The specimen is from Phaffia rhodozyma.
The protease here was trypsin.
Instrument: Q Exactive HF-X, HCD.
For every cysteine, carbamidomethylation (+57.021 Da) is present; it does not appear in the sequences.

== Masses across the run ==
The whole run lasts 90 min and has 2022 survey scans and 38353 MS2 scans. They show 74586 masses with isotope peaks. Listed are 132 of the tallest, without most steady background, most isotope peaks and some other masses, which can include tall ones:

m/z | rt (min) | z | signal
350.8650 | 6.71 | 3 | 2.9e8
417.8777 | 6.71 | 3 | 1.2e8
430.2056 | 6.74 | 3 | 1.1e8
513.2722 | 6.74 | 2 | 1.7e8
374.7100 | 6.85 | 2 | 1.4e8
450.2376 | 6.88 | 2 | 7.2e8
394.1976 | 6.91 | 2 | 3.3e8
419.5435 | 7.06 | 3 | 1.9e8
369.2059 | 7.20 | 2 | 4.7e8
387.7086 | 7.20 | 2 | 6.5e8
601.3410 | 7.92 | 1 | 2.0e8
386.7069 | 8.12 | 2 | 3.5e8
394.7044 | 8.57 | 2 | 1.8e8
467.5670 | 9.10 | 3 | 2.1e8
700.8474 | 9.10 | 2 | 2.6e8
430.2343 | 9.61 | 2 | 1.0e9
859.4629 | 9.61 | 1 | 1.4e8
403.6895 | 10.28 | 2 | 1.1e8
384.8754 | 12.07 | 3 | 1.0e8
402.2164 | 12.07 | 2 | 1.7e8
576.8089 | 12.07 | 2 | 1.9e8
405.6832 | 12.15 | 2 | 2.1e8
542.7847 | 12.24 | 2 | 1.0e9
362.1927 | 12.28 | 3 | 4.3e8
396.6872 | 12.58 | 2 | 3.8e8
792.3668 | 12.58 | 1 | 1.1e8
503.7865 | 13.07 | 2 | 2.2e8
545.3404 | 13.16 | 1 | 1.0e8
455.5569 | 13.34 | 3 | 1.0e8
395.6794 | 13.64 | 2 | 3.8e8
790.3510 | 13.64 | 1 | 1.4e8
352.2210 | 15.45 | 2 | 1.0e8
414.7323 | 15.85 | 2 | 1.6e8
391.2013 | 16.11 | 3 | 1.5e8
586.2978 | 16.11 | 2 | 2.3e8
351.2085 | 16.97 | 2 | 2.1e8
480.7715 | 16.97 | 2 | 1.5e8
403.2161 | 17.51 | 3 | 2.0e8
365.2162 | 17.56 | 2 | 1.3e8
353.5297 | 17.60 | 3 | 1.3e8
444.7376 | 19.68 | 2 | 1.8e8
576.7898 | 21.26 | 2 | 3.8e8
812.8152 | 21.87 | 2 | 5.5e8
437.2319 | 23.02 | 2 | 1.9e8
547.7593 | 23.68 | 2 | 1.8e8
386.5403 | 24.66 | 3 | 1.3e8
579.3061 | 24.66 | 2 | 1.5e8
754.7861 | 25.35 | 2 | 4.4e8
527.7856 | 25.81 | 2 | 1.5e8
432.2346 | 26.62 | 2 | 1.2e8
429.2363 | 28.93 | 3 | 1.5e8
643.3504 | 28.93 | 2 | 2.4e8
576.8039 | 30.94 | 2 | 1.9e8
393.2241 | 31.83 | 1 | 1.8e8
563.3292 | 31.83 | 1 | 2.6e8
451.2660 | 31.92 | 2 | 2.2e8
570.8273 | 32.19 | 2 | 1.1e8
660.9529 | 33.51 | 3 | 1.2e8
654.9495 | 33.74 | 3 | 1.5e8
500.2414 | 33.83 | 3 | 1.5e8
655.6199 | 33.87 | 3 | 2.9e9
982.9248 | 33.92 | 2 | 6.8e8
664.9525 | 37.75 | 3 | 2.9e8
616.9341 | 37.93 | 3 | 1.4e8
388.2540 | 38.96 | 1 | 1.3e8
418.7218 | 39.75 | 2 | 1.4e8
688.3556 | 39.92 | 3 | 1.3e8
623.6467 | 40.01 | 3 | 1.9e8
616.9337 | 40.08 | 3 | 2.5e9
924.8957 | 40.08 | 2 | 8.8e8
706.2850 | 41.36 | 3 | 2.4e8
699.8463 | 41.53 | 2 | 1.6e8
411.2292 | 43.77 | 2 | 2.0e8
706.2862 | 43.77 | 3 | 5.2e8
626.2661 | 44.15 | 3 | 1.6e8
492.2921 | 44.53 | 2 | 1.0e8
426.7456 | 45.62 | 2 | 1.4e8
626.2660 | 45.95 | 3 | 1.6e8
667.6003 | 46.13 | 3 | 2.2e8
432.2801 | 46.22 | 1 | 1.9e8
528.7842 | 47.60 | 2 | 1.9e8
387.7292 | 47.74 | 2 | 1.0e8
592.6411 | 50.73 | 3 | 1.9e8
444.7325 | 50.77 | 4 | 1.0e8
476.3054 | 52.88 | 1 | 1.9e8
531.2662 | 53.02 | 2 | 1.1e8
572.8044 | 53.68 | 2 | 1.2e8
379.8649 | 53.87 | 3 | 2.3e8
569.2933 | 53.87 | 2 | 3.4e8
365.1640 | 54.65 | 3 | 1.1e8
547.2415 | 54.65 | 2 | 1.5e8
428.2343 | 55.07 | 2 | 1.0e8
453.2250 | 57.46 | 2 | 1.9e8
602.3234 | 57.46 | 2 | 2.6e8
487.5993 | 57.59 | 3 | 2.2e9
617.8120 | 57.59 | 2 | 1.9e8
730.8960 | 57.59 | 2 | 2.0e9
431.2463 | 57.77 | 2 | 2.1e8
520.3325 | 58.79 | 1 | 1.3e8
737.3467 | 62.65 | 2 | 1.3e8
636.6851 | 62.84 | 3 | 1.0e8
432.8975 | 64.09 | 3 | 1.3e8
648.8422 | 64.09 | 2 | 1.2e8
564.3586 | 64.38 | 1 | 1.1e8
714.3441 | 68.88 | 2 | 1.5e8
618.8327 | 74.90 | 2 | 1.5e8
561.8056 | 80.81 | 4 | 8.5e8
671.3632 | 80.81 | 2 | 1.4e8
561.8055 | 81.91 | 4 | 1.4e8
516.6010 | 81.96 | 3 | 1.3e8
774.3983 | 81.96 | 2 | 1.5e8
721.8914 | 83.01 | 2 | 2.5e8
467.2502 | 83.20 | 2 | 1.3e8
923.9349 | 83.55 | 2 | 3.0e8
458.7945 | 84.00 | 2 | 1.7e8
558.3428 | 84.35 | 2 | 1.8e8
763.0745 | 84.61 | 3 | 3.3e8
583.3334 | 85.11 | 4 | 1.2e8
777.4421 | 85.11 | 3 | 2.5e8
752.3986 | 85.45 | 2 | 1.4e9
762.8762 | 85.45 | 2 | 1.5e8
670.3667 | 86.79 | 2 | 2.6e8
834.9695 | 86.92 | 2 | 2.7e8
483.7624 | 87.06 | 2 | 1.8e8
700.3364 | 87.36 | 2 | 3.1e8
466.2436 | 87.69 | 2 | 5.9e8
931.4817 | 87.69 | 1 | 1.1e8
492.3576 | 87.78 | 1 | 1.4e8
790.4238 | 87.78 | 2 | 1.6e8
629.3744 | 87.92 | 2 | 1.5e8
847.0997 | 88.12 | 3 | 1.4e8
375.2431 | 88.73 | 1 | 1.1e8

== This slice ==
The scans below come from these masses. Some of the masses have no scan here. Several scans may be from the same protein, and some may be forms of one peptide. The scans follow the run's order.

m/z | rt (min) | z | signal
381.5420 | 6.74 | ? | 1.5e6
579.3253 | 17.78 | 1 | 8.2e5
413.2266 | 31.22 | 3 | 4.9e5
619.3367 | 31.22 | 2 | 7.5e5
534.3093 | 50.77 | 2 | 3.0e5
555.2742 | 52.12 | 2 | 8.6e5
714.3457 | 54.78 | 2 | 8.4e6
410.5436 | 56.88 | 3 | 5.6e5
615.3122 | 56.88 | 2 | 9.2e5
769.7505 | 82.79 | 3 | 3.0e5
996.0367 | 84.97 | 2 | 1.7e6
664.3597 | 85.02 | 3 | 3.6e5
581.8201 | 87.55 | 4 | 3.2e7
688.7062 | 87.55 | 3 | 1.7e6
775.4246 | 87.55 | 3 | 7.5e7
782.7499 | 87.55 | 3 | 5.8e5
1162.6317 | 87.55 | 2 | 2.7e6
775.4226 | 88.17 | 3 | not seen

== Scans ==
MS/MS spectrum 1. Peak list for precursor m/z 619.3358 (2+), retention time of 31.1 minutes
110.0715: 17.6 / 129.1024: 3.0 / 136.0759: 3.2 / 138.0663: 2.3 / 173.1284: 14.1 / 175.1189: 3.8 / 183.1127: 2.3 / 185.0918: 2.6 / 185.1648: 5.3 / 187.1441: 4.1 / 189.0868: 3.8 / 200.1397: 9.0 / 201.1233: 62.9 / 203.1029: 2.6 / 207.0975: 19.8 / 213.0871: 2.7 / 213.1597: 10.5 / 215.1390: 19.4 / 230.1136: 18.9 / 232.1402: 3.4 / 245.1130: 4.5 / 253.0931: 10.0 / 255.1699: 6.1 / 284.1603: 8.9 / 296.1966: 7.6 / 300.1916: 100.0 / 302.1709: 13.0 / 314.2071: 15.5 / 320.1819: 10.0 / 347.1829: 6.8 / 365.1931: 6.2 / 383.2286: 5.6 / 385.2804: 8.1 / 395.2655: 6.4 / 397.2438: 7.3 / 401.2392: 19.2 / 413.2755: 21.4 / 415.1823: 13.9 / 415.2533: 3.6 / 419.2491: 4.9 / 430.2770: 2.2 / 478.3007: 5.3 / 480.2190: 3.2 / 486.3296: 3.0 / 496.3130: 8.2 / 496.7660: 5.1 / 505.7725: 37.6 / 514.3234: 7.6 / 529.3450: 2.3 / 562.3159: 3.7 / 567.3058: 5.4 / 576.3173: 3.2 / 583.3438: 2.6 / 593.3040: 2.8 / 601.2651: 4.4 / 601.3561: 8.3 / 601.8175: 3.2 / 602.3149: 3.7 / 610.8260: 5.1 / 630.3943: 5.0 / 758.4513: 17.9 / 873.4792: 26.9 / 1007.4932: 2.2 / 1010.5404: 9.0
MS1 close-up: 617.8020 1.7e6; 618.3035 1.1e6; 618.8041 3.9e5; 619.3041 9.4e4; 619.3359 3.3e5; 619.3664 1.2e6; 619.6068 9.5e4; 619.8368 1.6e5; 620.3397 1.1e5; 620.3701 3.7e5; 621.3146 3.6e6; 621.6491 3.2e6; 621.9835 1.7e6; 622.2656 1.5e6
Marked peaks: 175.1189 -> y1; 232.1402 -> y2; 430.2770 -> y4; 529.3450 -> y5; 630.3943 -> y6; 758.4513 -> y8; 873.4792 -> y9; 1010.5404 -> y10; 505.7725 -> y10++; 562.3159 -> y11++; 365.1931 -> b3; 480.2190 -> b4; 496.7660 -> y10-H2O++; 347.1829 -> b3-H2O; 200.1397 -> a2; 610.8260 -> p-NH3++; 230.1136 -> internal GAT; 300.1916 -> internal TVV; 110.0715 -> immonium H
Interpretation: NLHDGATVVVGR (confidence 99%)
Protein: Aspartate-semialdehyde dehydrogenase (A0A0F7SNT6, Phaffia rhodozyma)

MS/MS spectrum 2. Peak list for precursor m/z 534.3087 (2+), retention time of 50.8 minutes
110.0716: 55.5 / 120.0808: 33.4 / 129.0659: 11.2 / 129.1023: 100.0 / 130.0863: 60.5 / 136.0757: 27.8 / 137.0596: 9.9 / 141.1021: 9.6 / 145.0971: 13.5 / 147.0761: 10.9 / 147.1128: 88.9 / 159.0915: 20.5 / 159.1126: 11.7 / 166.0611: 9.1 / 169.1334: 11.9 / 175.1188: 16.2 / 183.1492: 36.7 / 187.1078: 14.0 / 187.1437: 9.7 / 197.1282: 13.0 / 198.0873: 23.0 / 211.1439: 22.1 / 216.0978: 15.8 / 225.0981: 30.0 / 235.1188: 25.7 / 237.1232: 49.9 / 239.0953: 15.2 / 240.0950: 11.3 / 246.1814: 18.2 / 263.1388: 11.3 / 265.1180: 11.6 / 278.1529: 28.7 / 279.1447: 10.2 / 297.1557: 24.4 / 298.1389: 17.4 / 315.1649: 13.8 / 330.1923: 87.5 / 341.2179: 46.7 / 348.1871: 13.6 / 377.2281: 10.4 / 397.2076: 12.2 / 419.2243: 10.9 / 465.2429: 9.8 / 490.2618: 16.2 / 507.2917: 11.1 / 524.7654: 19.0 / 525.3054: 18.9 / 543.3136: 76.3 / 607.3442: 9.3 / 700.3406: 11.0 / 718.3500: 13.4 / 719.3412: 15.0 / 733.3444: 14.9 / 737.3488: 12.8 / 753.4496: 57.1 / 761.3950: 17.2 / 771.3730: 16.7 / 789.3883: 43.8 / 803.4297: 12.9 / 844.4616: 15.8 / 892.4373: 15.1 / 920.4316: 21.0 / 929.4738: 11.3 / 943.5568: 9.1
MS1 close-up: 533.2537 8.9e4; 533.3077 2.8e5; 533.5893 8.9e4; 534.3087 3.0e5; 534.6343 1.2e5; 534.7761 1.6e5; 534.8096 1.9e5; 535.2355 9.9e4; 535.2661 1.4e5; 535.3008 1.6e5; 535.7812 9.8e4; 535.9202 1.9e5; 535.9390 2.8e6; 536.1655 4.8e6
Marked peaks: 147.1128 -> y1; 246.1814 -> y2; 543.3136 -> y5; 753.4496 -> y7; 377.2281 -> y7++; 216.0978 -> b2; 315.1649 -> b3; 525.3054 -> b5; 129.1023 -> y1-H2O; 130.0863 -> y1-NH3; 198.0873 -> b2-H2O; 297.1557 -> b3-H2O; 298.1389 -> b3-NH3; 507.2917 -> b5-H2O; 397.2076 -> internal PEAV; 607.3442 -> internal PIPEAV
Interpretation: QSVPIPEAVK (confidence 99%)
Protein: Aspartate-semialdehyde dehydrogenase (A0A0F7SNT6, Phaffia rhodozyma)

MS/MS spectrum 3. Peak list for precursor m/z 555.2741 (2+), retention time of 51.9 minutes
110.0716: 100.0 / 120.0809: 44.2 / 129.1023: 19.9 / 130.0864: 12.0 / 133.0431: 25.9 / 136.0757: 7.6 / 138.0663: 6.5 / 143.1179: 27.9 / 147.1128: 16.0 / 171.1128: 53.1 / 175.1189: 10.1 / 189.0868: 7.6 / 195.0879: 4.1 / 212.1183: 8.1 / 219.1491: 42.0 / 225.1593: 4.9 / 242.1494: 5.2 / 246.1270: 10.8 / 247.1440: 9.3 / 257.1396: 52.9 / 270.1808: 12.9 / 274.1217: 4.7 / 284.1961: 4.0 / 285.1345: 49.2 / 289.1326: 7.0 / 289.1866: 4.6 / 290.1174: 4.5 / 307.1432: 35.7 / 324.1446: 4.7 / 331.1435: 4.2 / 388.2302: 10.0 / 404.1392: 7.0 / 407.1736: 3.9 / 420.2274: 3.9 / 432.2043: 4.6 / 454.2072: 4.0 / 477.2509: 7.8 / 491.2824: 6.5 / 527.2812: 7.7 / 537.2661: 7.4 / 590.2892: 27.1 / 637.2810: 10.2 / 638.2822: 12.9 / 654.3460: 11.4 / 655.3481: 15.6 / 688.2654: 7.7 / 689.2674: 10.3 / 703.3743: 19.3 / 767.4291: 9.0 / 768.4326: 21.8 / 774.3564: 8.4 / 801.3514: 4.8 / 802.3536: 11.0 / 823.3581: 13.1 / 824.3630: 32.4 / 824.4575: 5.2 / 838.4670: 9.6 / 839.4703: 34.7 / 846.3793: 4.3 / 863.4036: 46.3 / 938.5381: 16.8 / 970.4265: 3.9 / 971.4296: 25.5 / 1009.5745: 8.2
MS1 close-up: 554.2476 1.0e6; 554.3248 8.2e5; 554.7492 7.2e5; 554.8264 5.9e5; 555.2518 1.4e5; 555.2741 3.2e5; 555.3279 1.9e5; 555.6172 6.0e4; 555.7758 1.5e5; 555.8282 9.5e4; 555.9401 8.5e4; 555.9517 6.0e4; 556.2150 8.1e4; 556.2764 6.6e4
Marked peaks: 175.1189 -> y1; 388.2302 -> y3; 590.2892 -> y5; 703.3743 -> y6; 863.4036 -> y7; 432.2043 -> y7++; 247.1440 -> b2; 407.1736 -> b3; 846.3793 -> y7-NH3; 219.1491 -> a2; 120.0809 -> immonium F; 133.0431 -> immonium C(cam)
Interpretation: FVCLSDNVR (confidence 99%)
Protein: Aspartate-semialdehyde dehydrogenase (A0A0F7SNT6, Phaffia rhodozyma)
Looks chimeric with: HFWCGLCK, 2+, precursor 554.25. Ions: 147.1128 -> y1; 285.1345 -> b2; 307.1432 -> y2; 420.2274 -> y3; 477.2509 -> y4; 637.2810 -> y5; 688.2654 -> b5; 801.3514 -> b6; 823.3581 -> y6; 970.4265 -> y7

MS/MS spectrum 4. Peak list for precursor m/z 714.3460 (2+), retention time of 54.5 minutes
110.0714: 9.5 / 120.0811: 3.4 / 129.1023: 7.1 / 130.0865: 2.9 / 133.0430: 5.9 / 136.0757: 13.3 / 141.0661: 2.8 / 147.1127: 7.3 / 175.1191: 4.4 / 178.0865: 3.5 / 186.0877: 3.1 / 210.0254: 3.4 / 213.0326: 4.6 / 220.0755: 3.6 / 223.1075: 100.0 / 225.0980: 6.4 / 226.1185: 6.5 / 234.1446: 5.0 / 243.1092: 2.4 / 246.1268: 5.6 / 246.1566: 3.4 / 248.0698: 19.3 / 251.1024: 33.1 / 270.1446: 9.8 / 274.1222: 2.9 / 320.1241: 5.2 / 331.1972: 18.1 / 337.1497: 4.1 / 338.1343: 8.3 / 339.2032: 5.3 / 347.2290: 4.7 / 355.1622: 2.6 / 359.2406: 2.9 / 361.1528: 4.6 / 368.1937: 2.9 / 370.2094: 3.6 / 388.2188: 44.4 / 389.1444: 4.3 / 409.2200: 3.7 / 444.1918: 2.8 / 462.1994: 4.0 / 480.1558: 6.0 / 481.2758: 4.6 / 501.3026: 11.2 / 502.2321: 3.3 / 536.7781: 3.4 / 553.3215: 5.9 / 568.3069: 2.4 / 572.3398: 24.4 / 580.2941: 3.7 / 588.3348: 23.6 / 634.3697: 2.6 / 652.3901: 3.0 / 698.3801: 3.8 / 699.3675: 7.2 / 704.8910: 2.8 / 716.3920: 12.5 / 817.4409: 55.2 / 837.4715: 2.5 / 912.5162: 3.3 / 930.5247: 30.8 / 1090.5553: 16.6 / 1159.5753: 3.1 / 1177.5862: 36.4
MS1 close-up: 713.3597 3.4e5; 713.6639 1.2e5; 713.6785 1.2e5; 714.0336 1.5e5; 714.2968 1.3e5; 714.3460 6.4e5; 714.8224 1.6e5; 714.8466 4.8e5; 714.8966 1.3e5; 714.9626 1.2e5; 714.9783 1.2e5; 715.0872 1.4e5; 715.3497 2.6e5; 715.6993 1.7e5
Marked peaks: 147.1127 -> y1; 234.1446 -> y2; 331.1972 -> y3; 388.2188 -> y4; 501.3026 -> y5; 588.3348 -> y6; 716.3920 -> y7; 817.4409 -> y8; 409.2200 -> y8++; 930.5247 -> y9; 1090.5553 -> y10; 1177.5862 -> y11; 251.1024 -> b2; 338.1343 -> b3; 129.1023 -> y1-H2O; 130.0865 -> y1-NH3; 370.2094 -> y4-H2O; 698.3801 -> y7-H2O; 699.3675 -> y7-NH3; 912.5162 -> y9-H2O; 536.7781 -> y10-H2O++; 1159.5753 -> y11-H2O; 580.2941 -> y11-H2O++; 320.1241 -> b3-H2O; 480.1558 -> b4-H2O; 223.1075 -> a2; 220.0755 -> internal SC-CO; 246.1268 -> internal CL-CO; 248.0698 -> internal SC; 274.1222 -> internal CL; 361.1528 -> internal SCL; 462.1994 -> internal SCLT; 133.0430 -> immonium C(cam); 136.0757 -> immonium Y
Interpretation: SYSCLTQSLGPSK (confidence 99%)
Protein: Aspartate-semialdehyde dehydrogenase (A0A0F7SNT6, Phaffia rhodozyma)

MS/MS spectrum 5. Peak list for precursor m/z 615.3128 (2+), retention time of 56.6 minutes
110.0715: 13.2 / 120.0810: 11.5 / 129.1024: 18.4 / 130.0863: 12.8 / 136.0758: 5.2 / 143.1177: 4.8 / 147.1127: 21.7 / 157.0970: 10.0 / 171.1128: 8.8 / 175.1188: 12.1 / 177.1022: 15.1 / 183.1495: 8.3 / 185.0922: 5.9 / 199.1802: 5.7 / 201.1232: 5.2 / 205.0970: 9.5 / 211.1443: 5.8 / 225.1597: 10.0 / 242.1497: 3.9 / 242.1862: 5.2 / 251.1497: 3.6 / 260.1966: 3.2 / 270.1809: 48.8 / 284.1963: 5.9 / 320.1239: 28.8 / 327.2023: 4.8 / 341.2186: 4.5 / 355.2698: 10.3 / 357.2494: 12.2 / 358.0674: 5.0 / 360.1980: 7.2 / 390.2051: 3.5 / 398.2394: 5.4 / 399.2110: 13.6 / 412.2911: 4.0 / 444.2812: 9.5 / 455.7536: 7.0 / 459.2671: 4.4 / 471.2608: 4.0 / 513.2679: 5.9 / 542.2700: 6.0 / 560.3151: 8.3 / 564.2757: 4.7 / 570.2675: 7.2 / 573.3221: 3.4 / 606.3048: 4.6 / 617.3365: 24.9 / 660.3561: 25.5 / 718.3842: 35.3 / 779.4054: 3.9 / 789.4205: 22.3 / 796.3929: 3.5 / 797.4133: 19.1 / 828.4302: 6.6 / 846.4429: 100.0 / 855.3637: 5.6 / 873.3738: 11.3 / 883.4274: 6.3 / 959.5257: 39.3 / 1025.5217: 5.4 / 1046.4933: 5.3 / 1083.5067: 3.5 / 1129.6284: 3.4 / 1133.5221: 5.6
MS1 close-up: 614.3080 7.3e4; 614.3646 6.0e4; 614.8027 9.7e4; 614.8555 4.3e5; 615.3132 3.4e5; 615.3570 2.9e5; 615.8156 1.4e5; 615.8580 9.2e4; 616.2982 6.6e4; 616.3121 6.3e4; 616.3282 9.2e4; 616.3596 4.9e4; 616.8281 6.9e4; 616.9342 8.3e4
Marked peaks: 147.1127 -> y1; 260.1966 -> y2; 357.2494 -> y3; 444.2812 -> y4; 573.3221 -> y5; 660.3561 -> y6; 797.4133 -> y7; 399.2110 -> y7++; 455.7536 -> y8++; 1025.5217 -> y9; 513.2679 -> y9++; 205.0970 -> b2; 320.1239 -> b3; 570.2675 -> b5; 873.3738 -> b8; 1083.5067 -> b10; 129.1024 -> y1-H2O; 130.0863 -> y1-NH3; 242.1862 -> y2-H2O; 779.4054 -> y7-H2O; 390.2051 -> y7-H2O++; 855.3637 -> b8-H2O; 177.1022 -> a2; 542.2700 -> a5; 606.3048 -> p-H2O++; 110.0715 -> immonium H; 120.0810 -> immonium F
Interpretation: GFDLHSESPLK (confidence 99%)
Protein: Aspartate-semialdehyde dehydrogenase (A0A0F7SNT6, Phaffia rhodozyma)
Looks chimeric with: VGILGATGTVGQR, 2+, precursor 614.85. Ions: 157.0970 -> b2; 175.1188 -> y1; 270.1809 -> b3; 360.1980 -> y3; 459.2671 -> y4; 560.3151 -> y5; 617.3365 -> y6; 718.3842 -> y7; 789.4205 -> y8; 846.4429 -> y9; 959.5257 -> y10; 1129.6284 -> y12

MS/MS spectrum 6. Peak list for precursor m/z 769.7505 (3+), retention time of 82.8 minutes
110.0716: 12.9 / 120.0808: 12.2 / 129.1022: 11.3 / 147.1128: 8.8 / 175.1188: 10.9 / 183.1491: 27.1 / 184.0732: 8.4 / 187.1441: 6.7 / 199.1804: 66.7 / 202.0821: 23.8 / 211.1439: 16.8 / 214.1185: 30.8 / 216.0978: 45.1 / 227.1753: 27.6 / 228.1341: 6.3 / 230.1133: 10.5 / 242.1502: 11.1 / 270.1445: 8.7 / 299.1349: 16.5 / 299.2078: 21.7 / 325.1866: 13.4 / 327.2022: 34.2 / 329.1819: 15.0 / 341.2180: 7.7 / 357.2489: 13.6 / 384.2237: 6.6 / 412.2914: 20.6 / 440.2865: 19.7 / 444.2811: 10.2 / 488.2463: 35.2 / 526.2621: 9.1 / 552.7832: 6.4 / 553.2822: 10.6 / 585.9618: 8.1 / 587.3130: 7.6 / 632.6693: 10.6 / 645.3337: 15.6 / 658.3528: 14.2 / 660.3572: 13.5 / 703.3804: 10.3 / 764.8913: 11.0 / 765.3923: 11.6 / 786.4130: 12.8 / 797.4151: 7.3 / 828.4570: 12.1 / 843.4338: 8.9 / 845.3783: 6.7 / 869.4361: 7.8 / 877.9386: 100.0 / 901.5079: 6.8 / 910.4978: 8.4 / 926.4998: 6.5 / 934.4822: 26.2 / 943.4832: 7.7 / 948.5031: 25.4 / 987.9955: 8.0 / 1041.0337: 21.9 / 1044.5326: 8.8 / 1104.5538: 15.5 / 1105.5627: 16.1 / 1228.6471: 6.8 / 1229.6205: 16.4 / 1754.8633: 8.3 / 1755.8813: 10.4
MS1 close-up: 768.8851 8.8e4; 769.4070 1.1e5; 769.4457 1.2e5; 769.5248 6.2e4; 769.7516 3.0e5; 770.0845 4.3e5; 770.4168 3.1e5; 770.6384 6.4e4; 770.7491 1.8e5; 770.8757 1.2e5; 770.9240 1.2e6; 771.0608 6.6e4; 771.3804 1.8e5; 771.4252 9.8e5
Relative to scan 5, this peptide measures about 1077.62 Da heavier. Shared peaks include scan 5's y1, y3, y4, y6 and y7.
Marked peaks: 147.1128 -> y1; 357.2489 -> y3; 444.2811 -> y4; 660.3572 -> y6; 797.4151 -> y7; 910.4978 -> y8; 1229.6205 -> y11; 764.8913 -> y13++; 1754.8633 -> y15; 877.9386 -> y15++; 934.4822 -> y16++; 1041.0337 -> y19++; 227.1753 -> b2; 341.2180 -> b4; 440.2865 -> b5; 129.1022 -> y1-H2O; 199.1804 -> a2; 412.2914 -> a5; 214.1185 -> internal GGV; 228.1341 -> internal LGG; 327.2022 -> internal LGGV; 526.2621 -> internal PEGK(+114.04); 110.0716 -> immonium H; 120.0808 -> immonium F; 765.3923 -> y13++ iso1; 1755.8813 -> y15 iso1
Interpretation: ILGGVLPEGK(+114.04)GFDLHSESPLK (confidence 99%)
Protein: Aspartate-semialdehyde dehydrogenase (A0A0F7SNT6, Phaffia rhodozyma)

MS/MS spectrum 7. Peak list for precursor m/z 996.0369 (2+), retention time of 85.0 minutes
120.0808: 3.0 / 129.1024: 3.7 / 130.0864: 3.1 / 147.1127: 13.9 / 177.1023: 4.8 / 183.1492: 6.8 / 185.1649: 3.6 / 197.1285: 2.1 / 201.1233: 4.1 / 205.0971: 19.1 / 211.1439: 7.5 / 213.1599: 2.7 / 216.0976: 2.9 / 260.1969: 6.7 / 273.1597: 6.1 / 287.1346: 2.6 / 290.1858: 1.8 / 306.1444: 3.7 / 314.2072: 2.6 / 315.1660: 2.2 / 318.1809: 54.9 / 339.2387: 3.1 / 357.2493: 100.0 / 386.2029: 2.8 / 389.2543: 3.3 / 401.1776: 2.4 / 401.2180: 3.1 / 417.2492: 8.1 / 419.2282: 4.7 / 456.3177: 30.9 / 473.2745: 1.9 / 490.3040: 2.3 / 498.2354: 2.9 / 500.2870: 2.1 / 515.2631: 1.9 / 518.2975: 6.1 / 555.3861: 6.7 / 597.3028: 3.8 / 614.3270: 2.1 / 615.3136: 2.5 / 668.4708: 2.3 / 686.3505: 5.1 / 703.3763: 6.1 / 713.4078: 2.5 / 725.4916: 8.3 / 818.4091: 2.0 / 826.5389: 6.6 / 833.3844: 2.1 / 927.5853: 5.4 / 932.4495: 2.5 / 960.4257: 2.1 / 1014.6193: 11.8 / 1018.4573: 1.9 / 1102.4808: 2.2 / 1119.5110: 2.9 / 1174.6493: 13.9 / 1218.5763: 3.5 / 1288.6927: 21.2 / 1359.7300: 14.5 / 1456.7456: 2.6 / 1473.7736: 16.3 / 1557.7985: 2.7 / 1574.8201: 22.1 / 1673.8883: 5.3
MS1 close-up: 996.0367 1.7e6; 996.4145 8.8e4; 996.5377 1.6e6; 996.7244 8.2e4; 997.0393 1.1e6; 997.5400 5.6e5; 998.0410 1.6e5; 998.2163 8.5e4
Marked peaks: 147.1127 -> y1; 260.1969 -> y2; 357.2493 -> y3; 456.3177 -> y4; 555.3861 -> y5; 668.4708 -> y6; 725.4916 -> y7; 826.5389 -> y8; 927.5853 -> y9; 1014.6193 -> y10; 1174.6493 -> y11; 1288.6927 -> y12; 1359.7300 -> y13; 1473.7736 -> y14; 1574.8201 -> y15; 1673.8883 -> y16; 205.0971 -> b2; 318.1809 -> b3; 417.2492 -> b4; 518.2975 -> b5; 703.3763 -> b7; 129.1024 -> y1-H2O; 130.0864 -> y1-NH3; 339.2387 -> y3-H2O; 1456.7456 -> y14-NH3; 1557.7985 -> y15-NH3; 500.2870 -> b5-H2O; 614.3270 -> b6-H2O; 615.3136 -> b6-NH3; 686.3505 -> b7-NH3; 960.4257 -> b9-NH3; 177.1023 -> a2; 290.1858 -> a3; 389.2543 -> a4; 490.3040 -> a5; 183.1492 -> internal PL-CO; 185.1649 -> internal IV-CO; 197.1285 -> internal VP; 201.1233 -> internal VT; 211.1439 -> internal PL; 213.1599 -> internal IV; 216.0976 -> internal TN; 287.1346 -> internal TNA; 314.2072 -> internal IVT; 315.1660 -> internal VTN; 386.2029 -> internal VTNA; 401.1776 -> internal TNAN; 120.0808 -> immonium F
Interpretation: GFIVTNANCSTTGLVVPLK (confidence 99%)
Protein: Aspartate-semialdehyde dehydrogenase (A0A0F7SNT6, Phaffia rhodozyma)

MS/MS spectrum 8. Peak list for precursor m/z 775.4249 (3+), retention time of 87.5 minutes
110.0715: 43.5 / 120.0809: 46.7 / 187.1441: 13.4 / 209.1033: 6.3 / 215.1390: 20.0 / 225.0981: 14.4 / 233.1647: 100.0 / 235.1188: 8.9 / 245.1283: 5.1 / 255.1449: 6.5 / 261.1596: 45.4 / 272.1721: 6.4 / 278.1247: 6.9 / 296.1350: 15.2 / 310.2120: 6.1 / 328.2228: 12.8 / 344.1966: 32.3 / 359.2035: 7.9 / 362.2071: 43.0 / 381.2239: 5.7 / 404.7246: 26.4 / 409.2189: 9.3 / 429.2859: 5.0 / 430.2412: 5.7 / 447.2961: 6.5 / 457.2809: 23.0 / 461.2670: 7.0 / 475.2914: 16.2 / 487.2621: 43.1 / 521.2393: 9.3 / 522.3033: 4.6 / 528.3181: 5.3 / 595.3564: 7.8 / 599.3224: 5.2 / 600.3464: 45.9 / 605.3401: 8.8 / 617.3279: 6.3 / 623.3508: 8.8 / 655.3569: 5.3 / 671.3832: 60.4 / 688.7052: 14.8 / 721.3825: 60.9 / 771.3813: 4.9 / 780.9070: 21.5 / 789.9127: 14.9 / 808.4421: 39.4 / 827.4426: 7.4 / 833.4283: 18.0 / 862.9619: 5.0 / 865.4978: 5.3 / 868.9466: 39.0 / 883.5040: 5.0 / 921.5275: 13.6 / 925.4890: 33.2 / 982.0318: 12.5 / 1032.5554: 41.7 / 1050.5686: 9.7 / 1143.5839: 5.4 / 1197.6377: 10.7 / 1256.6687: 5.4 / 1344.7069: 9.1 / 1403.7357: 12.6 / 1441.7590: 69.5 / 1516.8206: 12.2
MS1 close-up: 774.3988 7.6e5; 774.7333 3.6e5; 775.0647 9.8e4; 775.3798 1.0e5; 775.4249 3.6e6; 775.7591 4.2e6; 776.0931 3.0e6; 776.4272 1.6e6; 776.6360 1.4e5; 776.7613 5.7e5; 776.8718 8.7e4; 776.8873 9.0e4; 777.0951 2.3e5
Marked peaks: 272.1721 -> y2; 359.2035 -> y3; 430.2412 -> y4; 487.2621 -> y5; 600.3464 -> y6; 671.3832 -> y7; 808.4421 -> y8; 404.7246 -> y8++; 921.5275 -> y9; 461.2670 -> y9++; 1050.5686 -> y10; 1197.6377 -> y11; 599.3224 -> y11++; 1344.7069 -> y12; 1441.7590 -> y13; 721.3825 -> y13++; 789.9127 -> y14++; 833.4283 -> y15++; 868.9466 -> y16++; 925.4890 -> y17++; 982.0318 -> y18++; 1032.5554 -> y19++; 688.7052 -> y19+++; 261.1596 -> b2; 362.2071 -> b3; 475.2914 -> b4; 883.5040 -> b8; 1403.7357 -> b12; 1516.8206 -> b13; 827.4426 -> b14++; 862.9619 -> b15++; 255.1449 -> y2-NH3; 780.9070 -> y14-H2O++; 344.1966 -> b3-H2O; 457.2809 -> b4-H2O; 865.4978 -> b8-H2O; 233.1647 -> a2; 447.2961 -> a4; 187.1441 -> internal IT-CO; 209.1033 -> internal HA; 215.1390 -> internal IT; 225.0981 -> internal SH; 235.1188 -> internal HP; 245.1283 -> internal PF; 278.1247 -> internal ASH-H2O; 296.1350 -> internal ASH; 310.2120 -> internal ITL-H2O; 328.2228 -> internal ITL; 409.2189 -> internal LASH; 521.2393 -> internal PFFE; 771.3813 -> internal PFFEIH; 110.0715 -> immonium H; 120.0809 -> immonium F
Interpretation: FITLLASHPFFEIHALGASPR (confidence 99%)
Protein: Aspartate-semialdehyde dehydrogenase (A0A0F7SNT6, Phaffia rhodozyma)

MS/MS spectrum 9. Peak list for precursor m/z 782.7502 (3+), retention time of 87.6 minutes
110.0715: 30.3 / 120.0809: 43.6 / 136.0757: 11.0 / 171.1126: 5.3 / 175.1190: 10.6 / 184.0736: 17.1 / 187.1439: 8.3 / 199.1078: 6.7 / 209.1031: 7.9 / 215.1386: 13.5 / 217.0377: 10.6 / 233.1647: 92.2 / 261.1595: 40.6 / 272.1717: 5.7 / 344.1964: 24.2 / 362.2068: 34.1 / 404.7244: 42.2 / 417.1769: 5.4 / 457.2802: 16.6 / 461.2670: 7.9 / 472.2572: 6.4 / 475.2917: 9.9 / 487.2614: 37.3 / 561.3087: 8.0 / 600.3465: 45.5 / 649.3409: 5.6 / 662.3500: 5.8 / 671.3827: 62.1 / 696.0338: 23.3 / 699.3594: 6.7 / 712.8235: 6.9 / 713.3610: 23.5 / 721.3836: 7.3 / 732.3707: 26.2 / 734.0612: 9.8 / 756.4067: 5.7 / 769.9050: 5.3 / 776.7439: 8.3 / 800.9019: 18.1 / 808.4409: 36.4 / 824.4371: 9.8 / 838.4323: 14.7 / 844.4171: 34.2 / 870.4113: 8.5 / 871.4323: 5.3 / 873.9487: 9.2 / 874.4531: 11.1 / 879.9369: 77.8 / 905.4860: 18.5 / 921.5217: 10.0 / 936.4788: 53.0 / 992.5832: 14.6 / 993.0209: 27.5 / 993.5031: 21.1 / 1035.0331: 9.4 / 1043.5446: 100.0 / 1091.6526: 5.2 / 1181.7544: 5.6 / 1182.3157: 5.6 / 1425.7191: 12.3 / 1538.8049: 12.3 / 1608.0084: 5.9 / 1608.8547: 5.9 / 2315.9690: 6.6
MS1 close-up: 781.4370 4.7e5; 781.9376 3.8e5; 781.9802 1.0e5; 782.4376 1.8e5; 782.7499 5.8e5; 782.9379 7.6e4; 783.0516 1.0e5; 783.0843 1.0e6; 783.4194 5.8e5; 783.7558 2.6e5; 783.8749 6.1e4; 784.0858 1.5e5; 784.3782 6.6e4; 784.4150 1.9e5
Relative to scan 8, this peptide measures about 21.98 Da heavier. Shared peaks include that scan's y2, y5, y6, y7, y8, y8++, y9 and y9++. Shifted by that mass, divided by the ion's charge: scan 8's b12 to 1425.7191, b13 to 1538.8049, b14++ to 838.4323, b15++ to 873.9487, y13++ to 732.3707.
Marked peaks: 175.1190 -> y1; 272.1717 -> y2; 487.2614 -> y5; 600.3465 -> y6; 671.3827 -> y7; 808.4409 -> y8; 404.7244 -> y8++; 921.5217 -> y9; 461.2670 -> y9++; 732.3707 -> y13++; 800.9019 -> y14++; 844.4171 -> y15++; 879.9369 -> y16++; 936.4788 -> y17++; 993.0209 -> y18++; 662.3500 -> y18+++; 1043.5446 -> y19++; 696.0338 -> y19+++; 261.1595 -> b2; 362.2068 -> b3; 475.2917 -> b4; 1425.7191 -> b12; 713.3610 -> b12++; 1538.8049 -> b13; 769.9050 -> b13++; 838.4323 -> b14++; 873.9487 -> b15++; 1035.0331 -> y19-NH3++; 344.1964 -> b3-H2O; 457.2802 -> b4-H2O; 233.1647 -> a2; 776.7439 -> p-H2O+++; 171.1126 -> internal LG; 187.1439 -> internal IT-CO; 209.1031 -> internal HA; 215.1386 -> internal IT; 110.0715 -> immonium H; 120.0809 -> immonium F; 874.4531 -> b15++ iso1
Interpretation: FITLLASHPFFEIHALGASPR, carrying a sodium ion in place of a proton (+21.982 Da) at an undetermined site (confidence 90%)
Protein: Aspartate-semialdehyde dehydrogenase (A0A0F7SNT6, Phaffia rhodozyma)

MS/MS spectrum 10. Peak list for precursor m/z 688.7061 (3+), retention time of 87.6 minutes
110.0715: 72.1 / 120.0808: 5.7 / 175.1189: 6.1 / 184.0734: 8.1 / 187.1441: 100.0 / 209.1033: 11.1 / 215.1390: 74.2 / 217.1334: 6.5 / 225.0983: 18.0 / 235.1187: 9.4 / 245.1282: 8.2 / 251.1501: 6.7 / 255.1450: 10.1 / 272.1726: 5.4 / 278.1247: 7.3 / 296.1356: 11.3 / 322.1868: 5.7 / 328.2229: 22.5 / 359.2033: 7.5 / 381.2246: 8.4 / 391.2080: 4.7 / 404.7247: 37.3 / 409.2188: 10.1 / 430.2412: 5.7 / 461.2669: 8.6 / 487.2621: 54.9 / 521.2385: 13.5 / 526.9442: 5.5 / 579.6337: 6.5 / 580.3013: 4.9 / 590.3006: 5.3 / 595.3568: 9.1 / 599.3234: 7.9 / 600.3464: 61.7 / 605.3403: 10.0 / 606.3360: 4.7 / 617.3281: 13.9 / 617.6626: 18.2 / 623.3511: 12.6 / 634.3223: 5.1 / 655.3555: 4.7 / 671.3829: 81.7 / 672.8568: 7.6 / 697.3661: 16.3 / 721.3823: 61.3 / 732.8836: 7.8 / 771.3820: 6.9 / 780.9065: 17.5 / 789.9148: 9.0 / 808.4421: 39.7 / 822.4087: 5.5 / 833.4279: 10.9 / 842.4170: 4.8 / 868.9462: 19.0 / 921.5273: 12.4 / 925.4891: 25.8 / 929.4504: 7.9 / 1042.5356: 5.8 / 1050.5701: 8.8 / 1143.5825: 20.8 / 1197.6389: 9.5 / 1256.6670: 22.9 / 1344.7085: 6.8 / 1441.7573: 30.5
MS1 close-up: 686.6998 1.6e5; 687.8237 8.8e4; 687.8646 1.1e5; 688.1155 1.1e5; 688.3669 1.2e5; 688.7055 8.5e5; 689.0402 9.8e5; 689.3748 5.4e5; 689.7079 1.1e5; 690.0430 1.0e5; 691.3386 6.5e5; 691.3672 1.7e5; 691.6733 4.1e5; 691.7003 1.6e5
Compared with scan 8, the neutral mass is about 260.16 Da lighter. The two peak together, so the shorter may have broken off the longer in the ion source. Recurring here: scan 8's y11++, y12, y13, y13++, y14++, y15++, y16++ and y17++. Moved by the same mass, divided by the ion's charge: that scan's b4 to 215.1390 (b2 here), b8 to 623.3511 (b6 here), b12 to 1143.5825 (b10 here), b13 to 1256.6670 (b11 here), b14++ to 697.3661 (b12++ here).
Marked peaks: 175.1189 -> y1; 272.1726 -> y2; 359.2033 -> y3; 430.2412 -> y4; 487.2621 -> y5; 600.3464 -> y6; 671.3829 -> y7; 808.4421 -> y8; 404.7247 -> y8++; 921.5273 -> y9; 461.2669 -> y9++; 1050.5701 -> y10; 1197.6389 -> y11; 599.3234 -> y11++; 1344.7085 -> y12; 672.8568 -> y12++; 1441.7573 -> y13; 721.3823 -> y13++; 789.9148 -> y14++; 833.4279 -> y15++; 868.9462 -> y16++; 579.6337 -> y16+++; 925.4891 -> y17++; 617.3281 -> y17+++; 215.1390 -> b2; 328.2229 -> b3; 623.3511 -> b6; 1143.5825 -> b10; 1256.6670 -> b11; 697.3661 -> b12++; 732.8836 -> b13++; 255.1450 -> y2-NH3; 780.9065 -> y14-H2O++; 605.3403 -> b6-H2O; 187.1441 -> a2; 595.3568 -> a6; 209.1033 -> internal HA; 217.1334 -> internal PF-CO; 225.0983 -> internal SH; 235.1187 -> internal HP; 245.1282 -> internal PF; 251.1501 -> internal IH; 278.1247 -> internal ASH-H2O; 296.1356 -> internal ASH; 322.1868 -> internal IHA; 409.2188 -> internal LASH; 521.2385 -> internal PFFE; 634.3223 -> internal PFFEI; 771.3820 -> internal PFFEIH; 110.0715 -> immonium H; 120.0808 -> immonium F; 617.6626 -> y17+++ iso1
Interpretation: TLLASHPFFEIHALGASPR (confidence 99%)
Protein: Aspartate-semialdehyde dehydrogenase (A0A0F7SNT6, Phaffia rhodozyma)

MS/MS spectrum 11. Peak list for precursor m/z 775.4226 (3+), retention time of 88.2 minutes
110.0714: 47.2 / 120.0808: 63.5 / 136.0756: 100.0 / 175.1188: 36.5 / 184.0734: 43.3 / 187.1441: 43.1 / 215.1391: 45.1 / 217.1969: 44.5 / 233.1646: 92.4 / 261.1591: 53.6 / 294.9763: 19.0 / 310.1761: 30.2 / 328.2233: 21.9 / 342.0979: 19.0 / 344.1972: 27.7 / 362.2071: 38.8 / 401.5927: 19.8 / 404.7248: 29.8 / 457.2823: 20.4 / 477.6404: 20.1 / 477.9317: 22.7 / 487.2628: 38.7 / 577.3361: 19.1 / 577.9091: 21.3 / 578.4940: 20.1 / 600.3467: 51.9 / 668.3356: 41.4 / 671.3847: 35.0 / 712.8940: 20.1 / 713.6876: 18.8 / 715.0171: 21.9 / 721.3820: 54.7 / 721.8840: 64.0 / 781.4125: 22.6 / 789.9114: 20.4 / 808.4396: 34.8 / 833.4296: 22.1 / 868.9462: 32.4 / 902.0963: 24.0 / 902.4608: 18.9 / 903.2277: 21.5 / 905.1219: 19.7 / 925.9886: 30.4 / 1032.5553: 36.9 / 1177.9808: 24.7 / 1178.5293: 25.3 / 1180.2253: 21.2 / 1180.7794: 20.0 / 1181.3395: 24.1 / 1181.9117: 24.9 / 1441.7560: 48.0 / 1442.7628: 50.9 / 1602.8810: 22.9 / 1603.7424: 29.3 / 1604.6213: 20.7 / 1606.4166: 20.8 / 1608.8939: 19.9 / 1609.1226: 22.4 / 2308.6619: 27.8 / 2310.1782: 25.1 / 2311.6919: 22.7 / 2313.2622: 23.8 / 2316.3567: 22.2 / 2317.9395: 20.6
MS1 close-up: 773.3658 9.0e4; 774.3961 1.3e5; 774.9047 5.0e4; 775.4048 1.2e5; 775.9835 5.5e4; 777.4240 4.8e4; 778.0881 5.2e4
Same precursor as scan 8. Shared peaks include scan 8's y8, y8++, y13, y13++, y14++, y15++, y16++ and y19++.
Marked peaks: 175.1188 -> y1; 487.2628 -> y5; 600.3467 -> y6; 671.3847 -> y7; 808.4396 -> y8; 404.7248 -> y8++; 1441.7560 -> y13; 721.3820 -> y13++; 789.9114 -> y14++; 833.4296 -> y15++; 868.9462 -> y16++; 1032.5553 -> y19++; 261.1591 -> b2; 362.2071 -> b3; 344.1972 -> b3-H2O; 457.2823 -> b4-H2O; 233.1646 -> a2; 328.2233 -> internal ITL; 110.0714 -> immonium H; 120.0808 -> immonium F; 721.8840 -> y13++ iso1; 1442.7628 -> y13 iso1
Interpretation: FITLLASHPFFEIHALGASPR (confidence 99%)
Protein: Aspartate-semialdehyde dehydrogenase (A0A0F7SNT6, Phaffia rhodozyma)

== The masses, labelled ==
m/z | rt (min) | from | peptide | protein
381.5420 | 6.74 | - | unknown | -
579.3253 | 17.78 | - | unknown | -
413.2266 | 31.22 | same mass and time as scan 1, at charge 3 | NLHDGATVVVGR | Aspartate-semialdehyde dehydrogenase (A0A0F7SNT6)
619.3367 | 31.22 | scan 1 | NLHDGATVVVGR | Aspartate-semialdehyde dehydrogenase (A0A0F7SNT6)
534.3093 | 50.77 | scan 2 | QSVPIPEAVK | Aspartate-semialdehyde dehydrogenase (A0A0F7SNT6)
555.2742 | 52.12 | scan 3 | FVCLSDNVR | Aspartate-semialdehyde dehydrogenase (A0A0F7SNT6)
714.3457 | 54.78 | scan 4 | SYSCLTQSLGPSK | Aspartate-semialdehyde dehydrogenase (A0A0F7SNT6)
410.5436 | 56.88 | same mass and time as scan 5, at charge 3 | GFDLHSESPLK | Aspartate-semialdehyde dehydrogenase (A0A0F7SNT6)
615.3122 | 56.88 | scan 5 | GFDLHSESPLK | Aspartate-semialdehyde dehydrogenase (A0A0F7SNT6)
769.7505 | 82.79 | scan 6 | ILGGVLPEGK(+114.04)GFDLHSESPLK | Aspartate-semialdehyde dehydrogenase (A0A0F7SNT6)
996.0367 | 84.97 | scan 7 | GFIVTNANCSTTGLVVPLK | Aspartate-semialdehyde dehydrogenase (A0A0F7SNT6)
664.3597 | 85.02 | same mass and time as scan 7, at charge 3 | GFIVTNANCSTTGLVVPLK | Aspartate-semialdehyde dehydrogenase (A0A0F7SNT6)
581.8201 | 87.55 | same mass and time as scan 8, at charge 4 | FITLLASHPFFEIHALGASPR | Aspartate-semialdehyde dehydrogenase (A0A0F7SNT6)
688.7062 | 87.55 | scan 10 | TLLASHPFFEIHALGASPR | Aspartate-semialdehyde dehydrogenase (A0A0F7SNT6)
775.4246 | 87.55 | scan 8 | FITLLASHPFFEIHALGASPR | Aspartate-semialdehyde dehydrogenase (A0A0F7SNT6)
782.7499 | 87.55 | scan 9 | FITLLASHPFFEIHALGASPR plus a sodium ion in place of a proton (+21.982 Da), site not determined | Aspartate-semialdehyde dehydrogenase (A0A0F7SNT6)
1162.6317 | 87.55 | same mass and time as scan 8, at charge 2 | FITLLASHPFFEIHALGASPR | Aspartate-semialdehyde dehydrogenase (A0A0F7SNT6)
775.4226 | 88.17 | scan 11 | FITLLASHPFFEIHALGASPR | Aspartate-semialdehyde dehydrogenase (A0A0F7SNT6)

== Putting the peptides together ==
- Scans 1, 2, 3, 4, 5, 6, 7, 8, 9, 10 and 11: 9 peptides of Aspartate-semialdehyde dehydrogenase (A0A0F7SNT6, Phaffia rhodozyma). These scans cover residues 23-43, 57-66, 150-168, 223-243, 282-294, 319-330 and 341-349 of its 372 residues.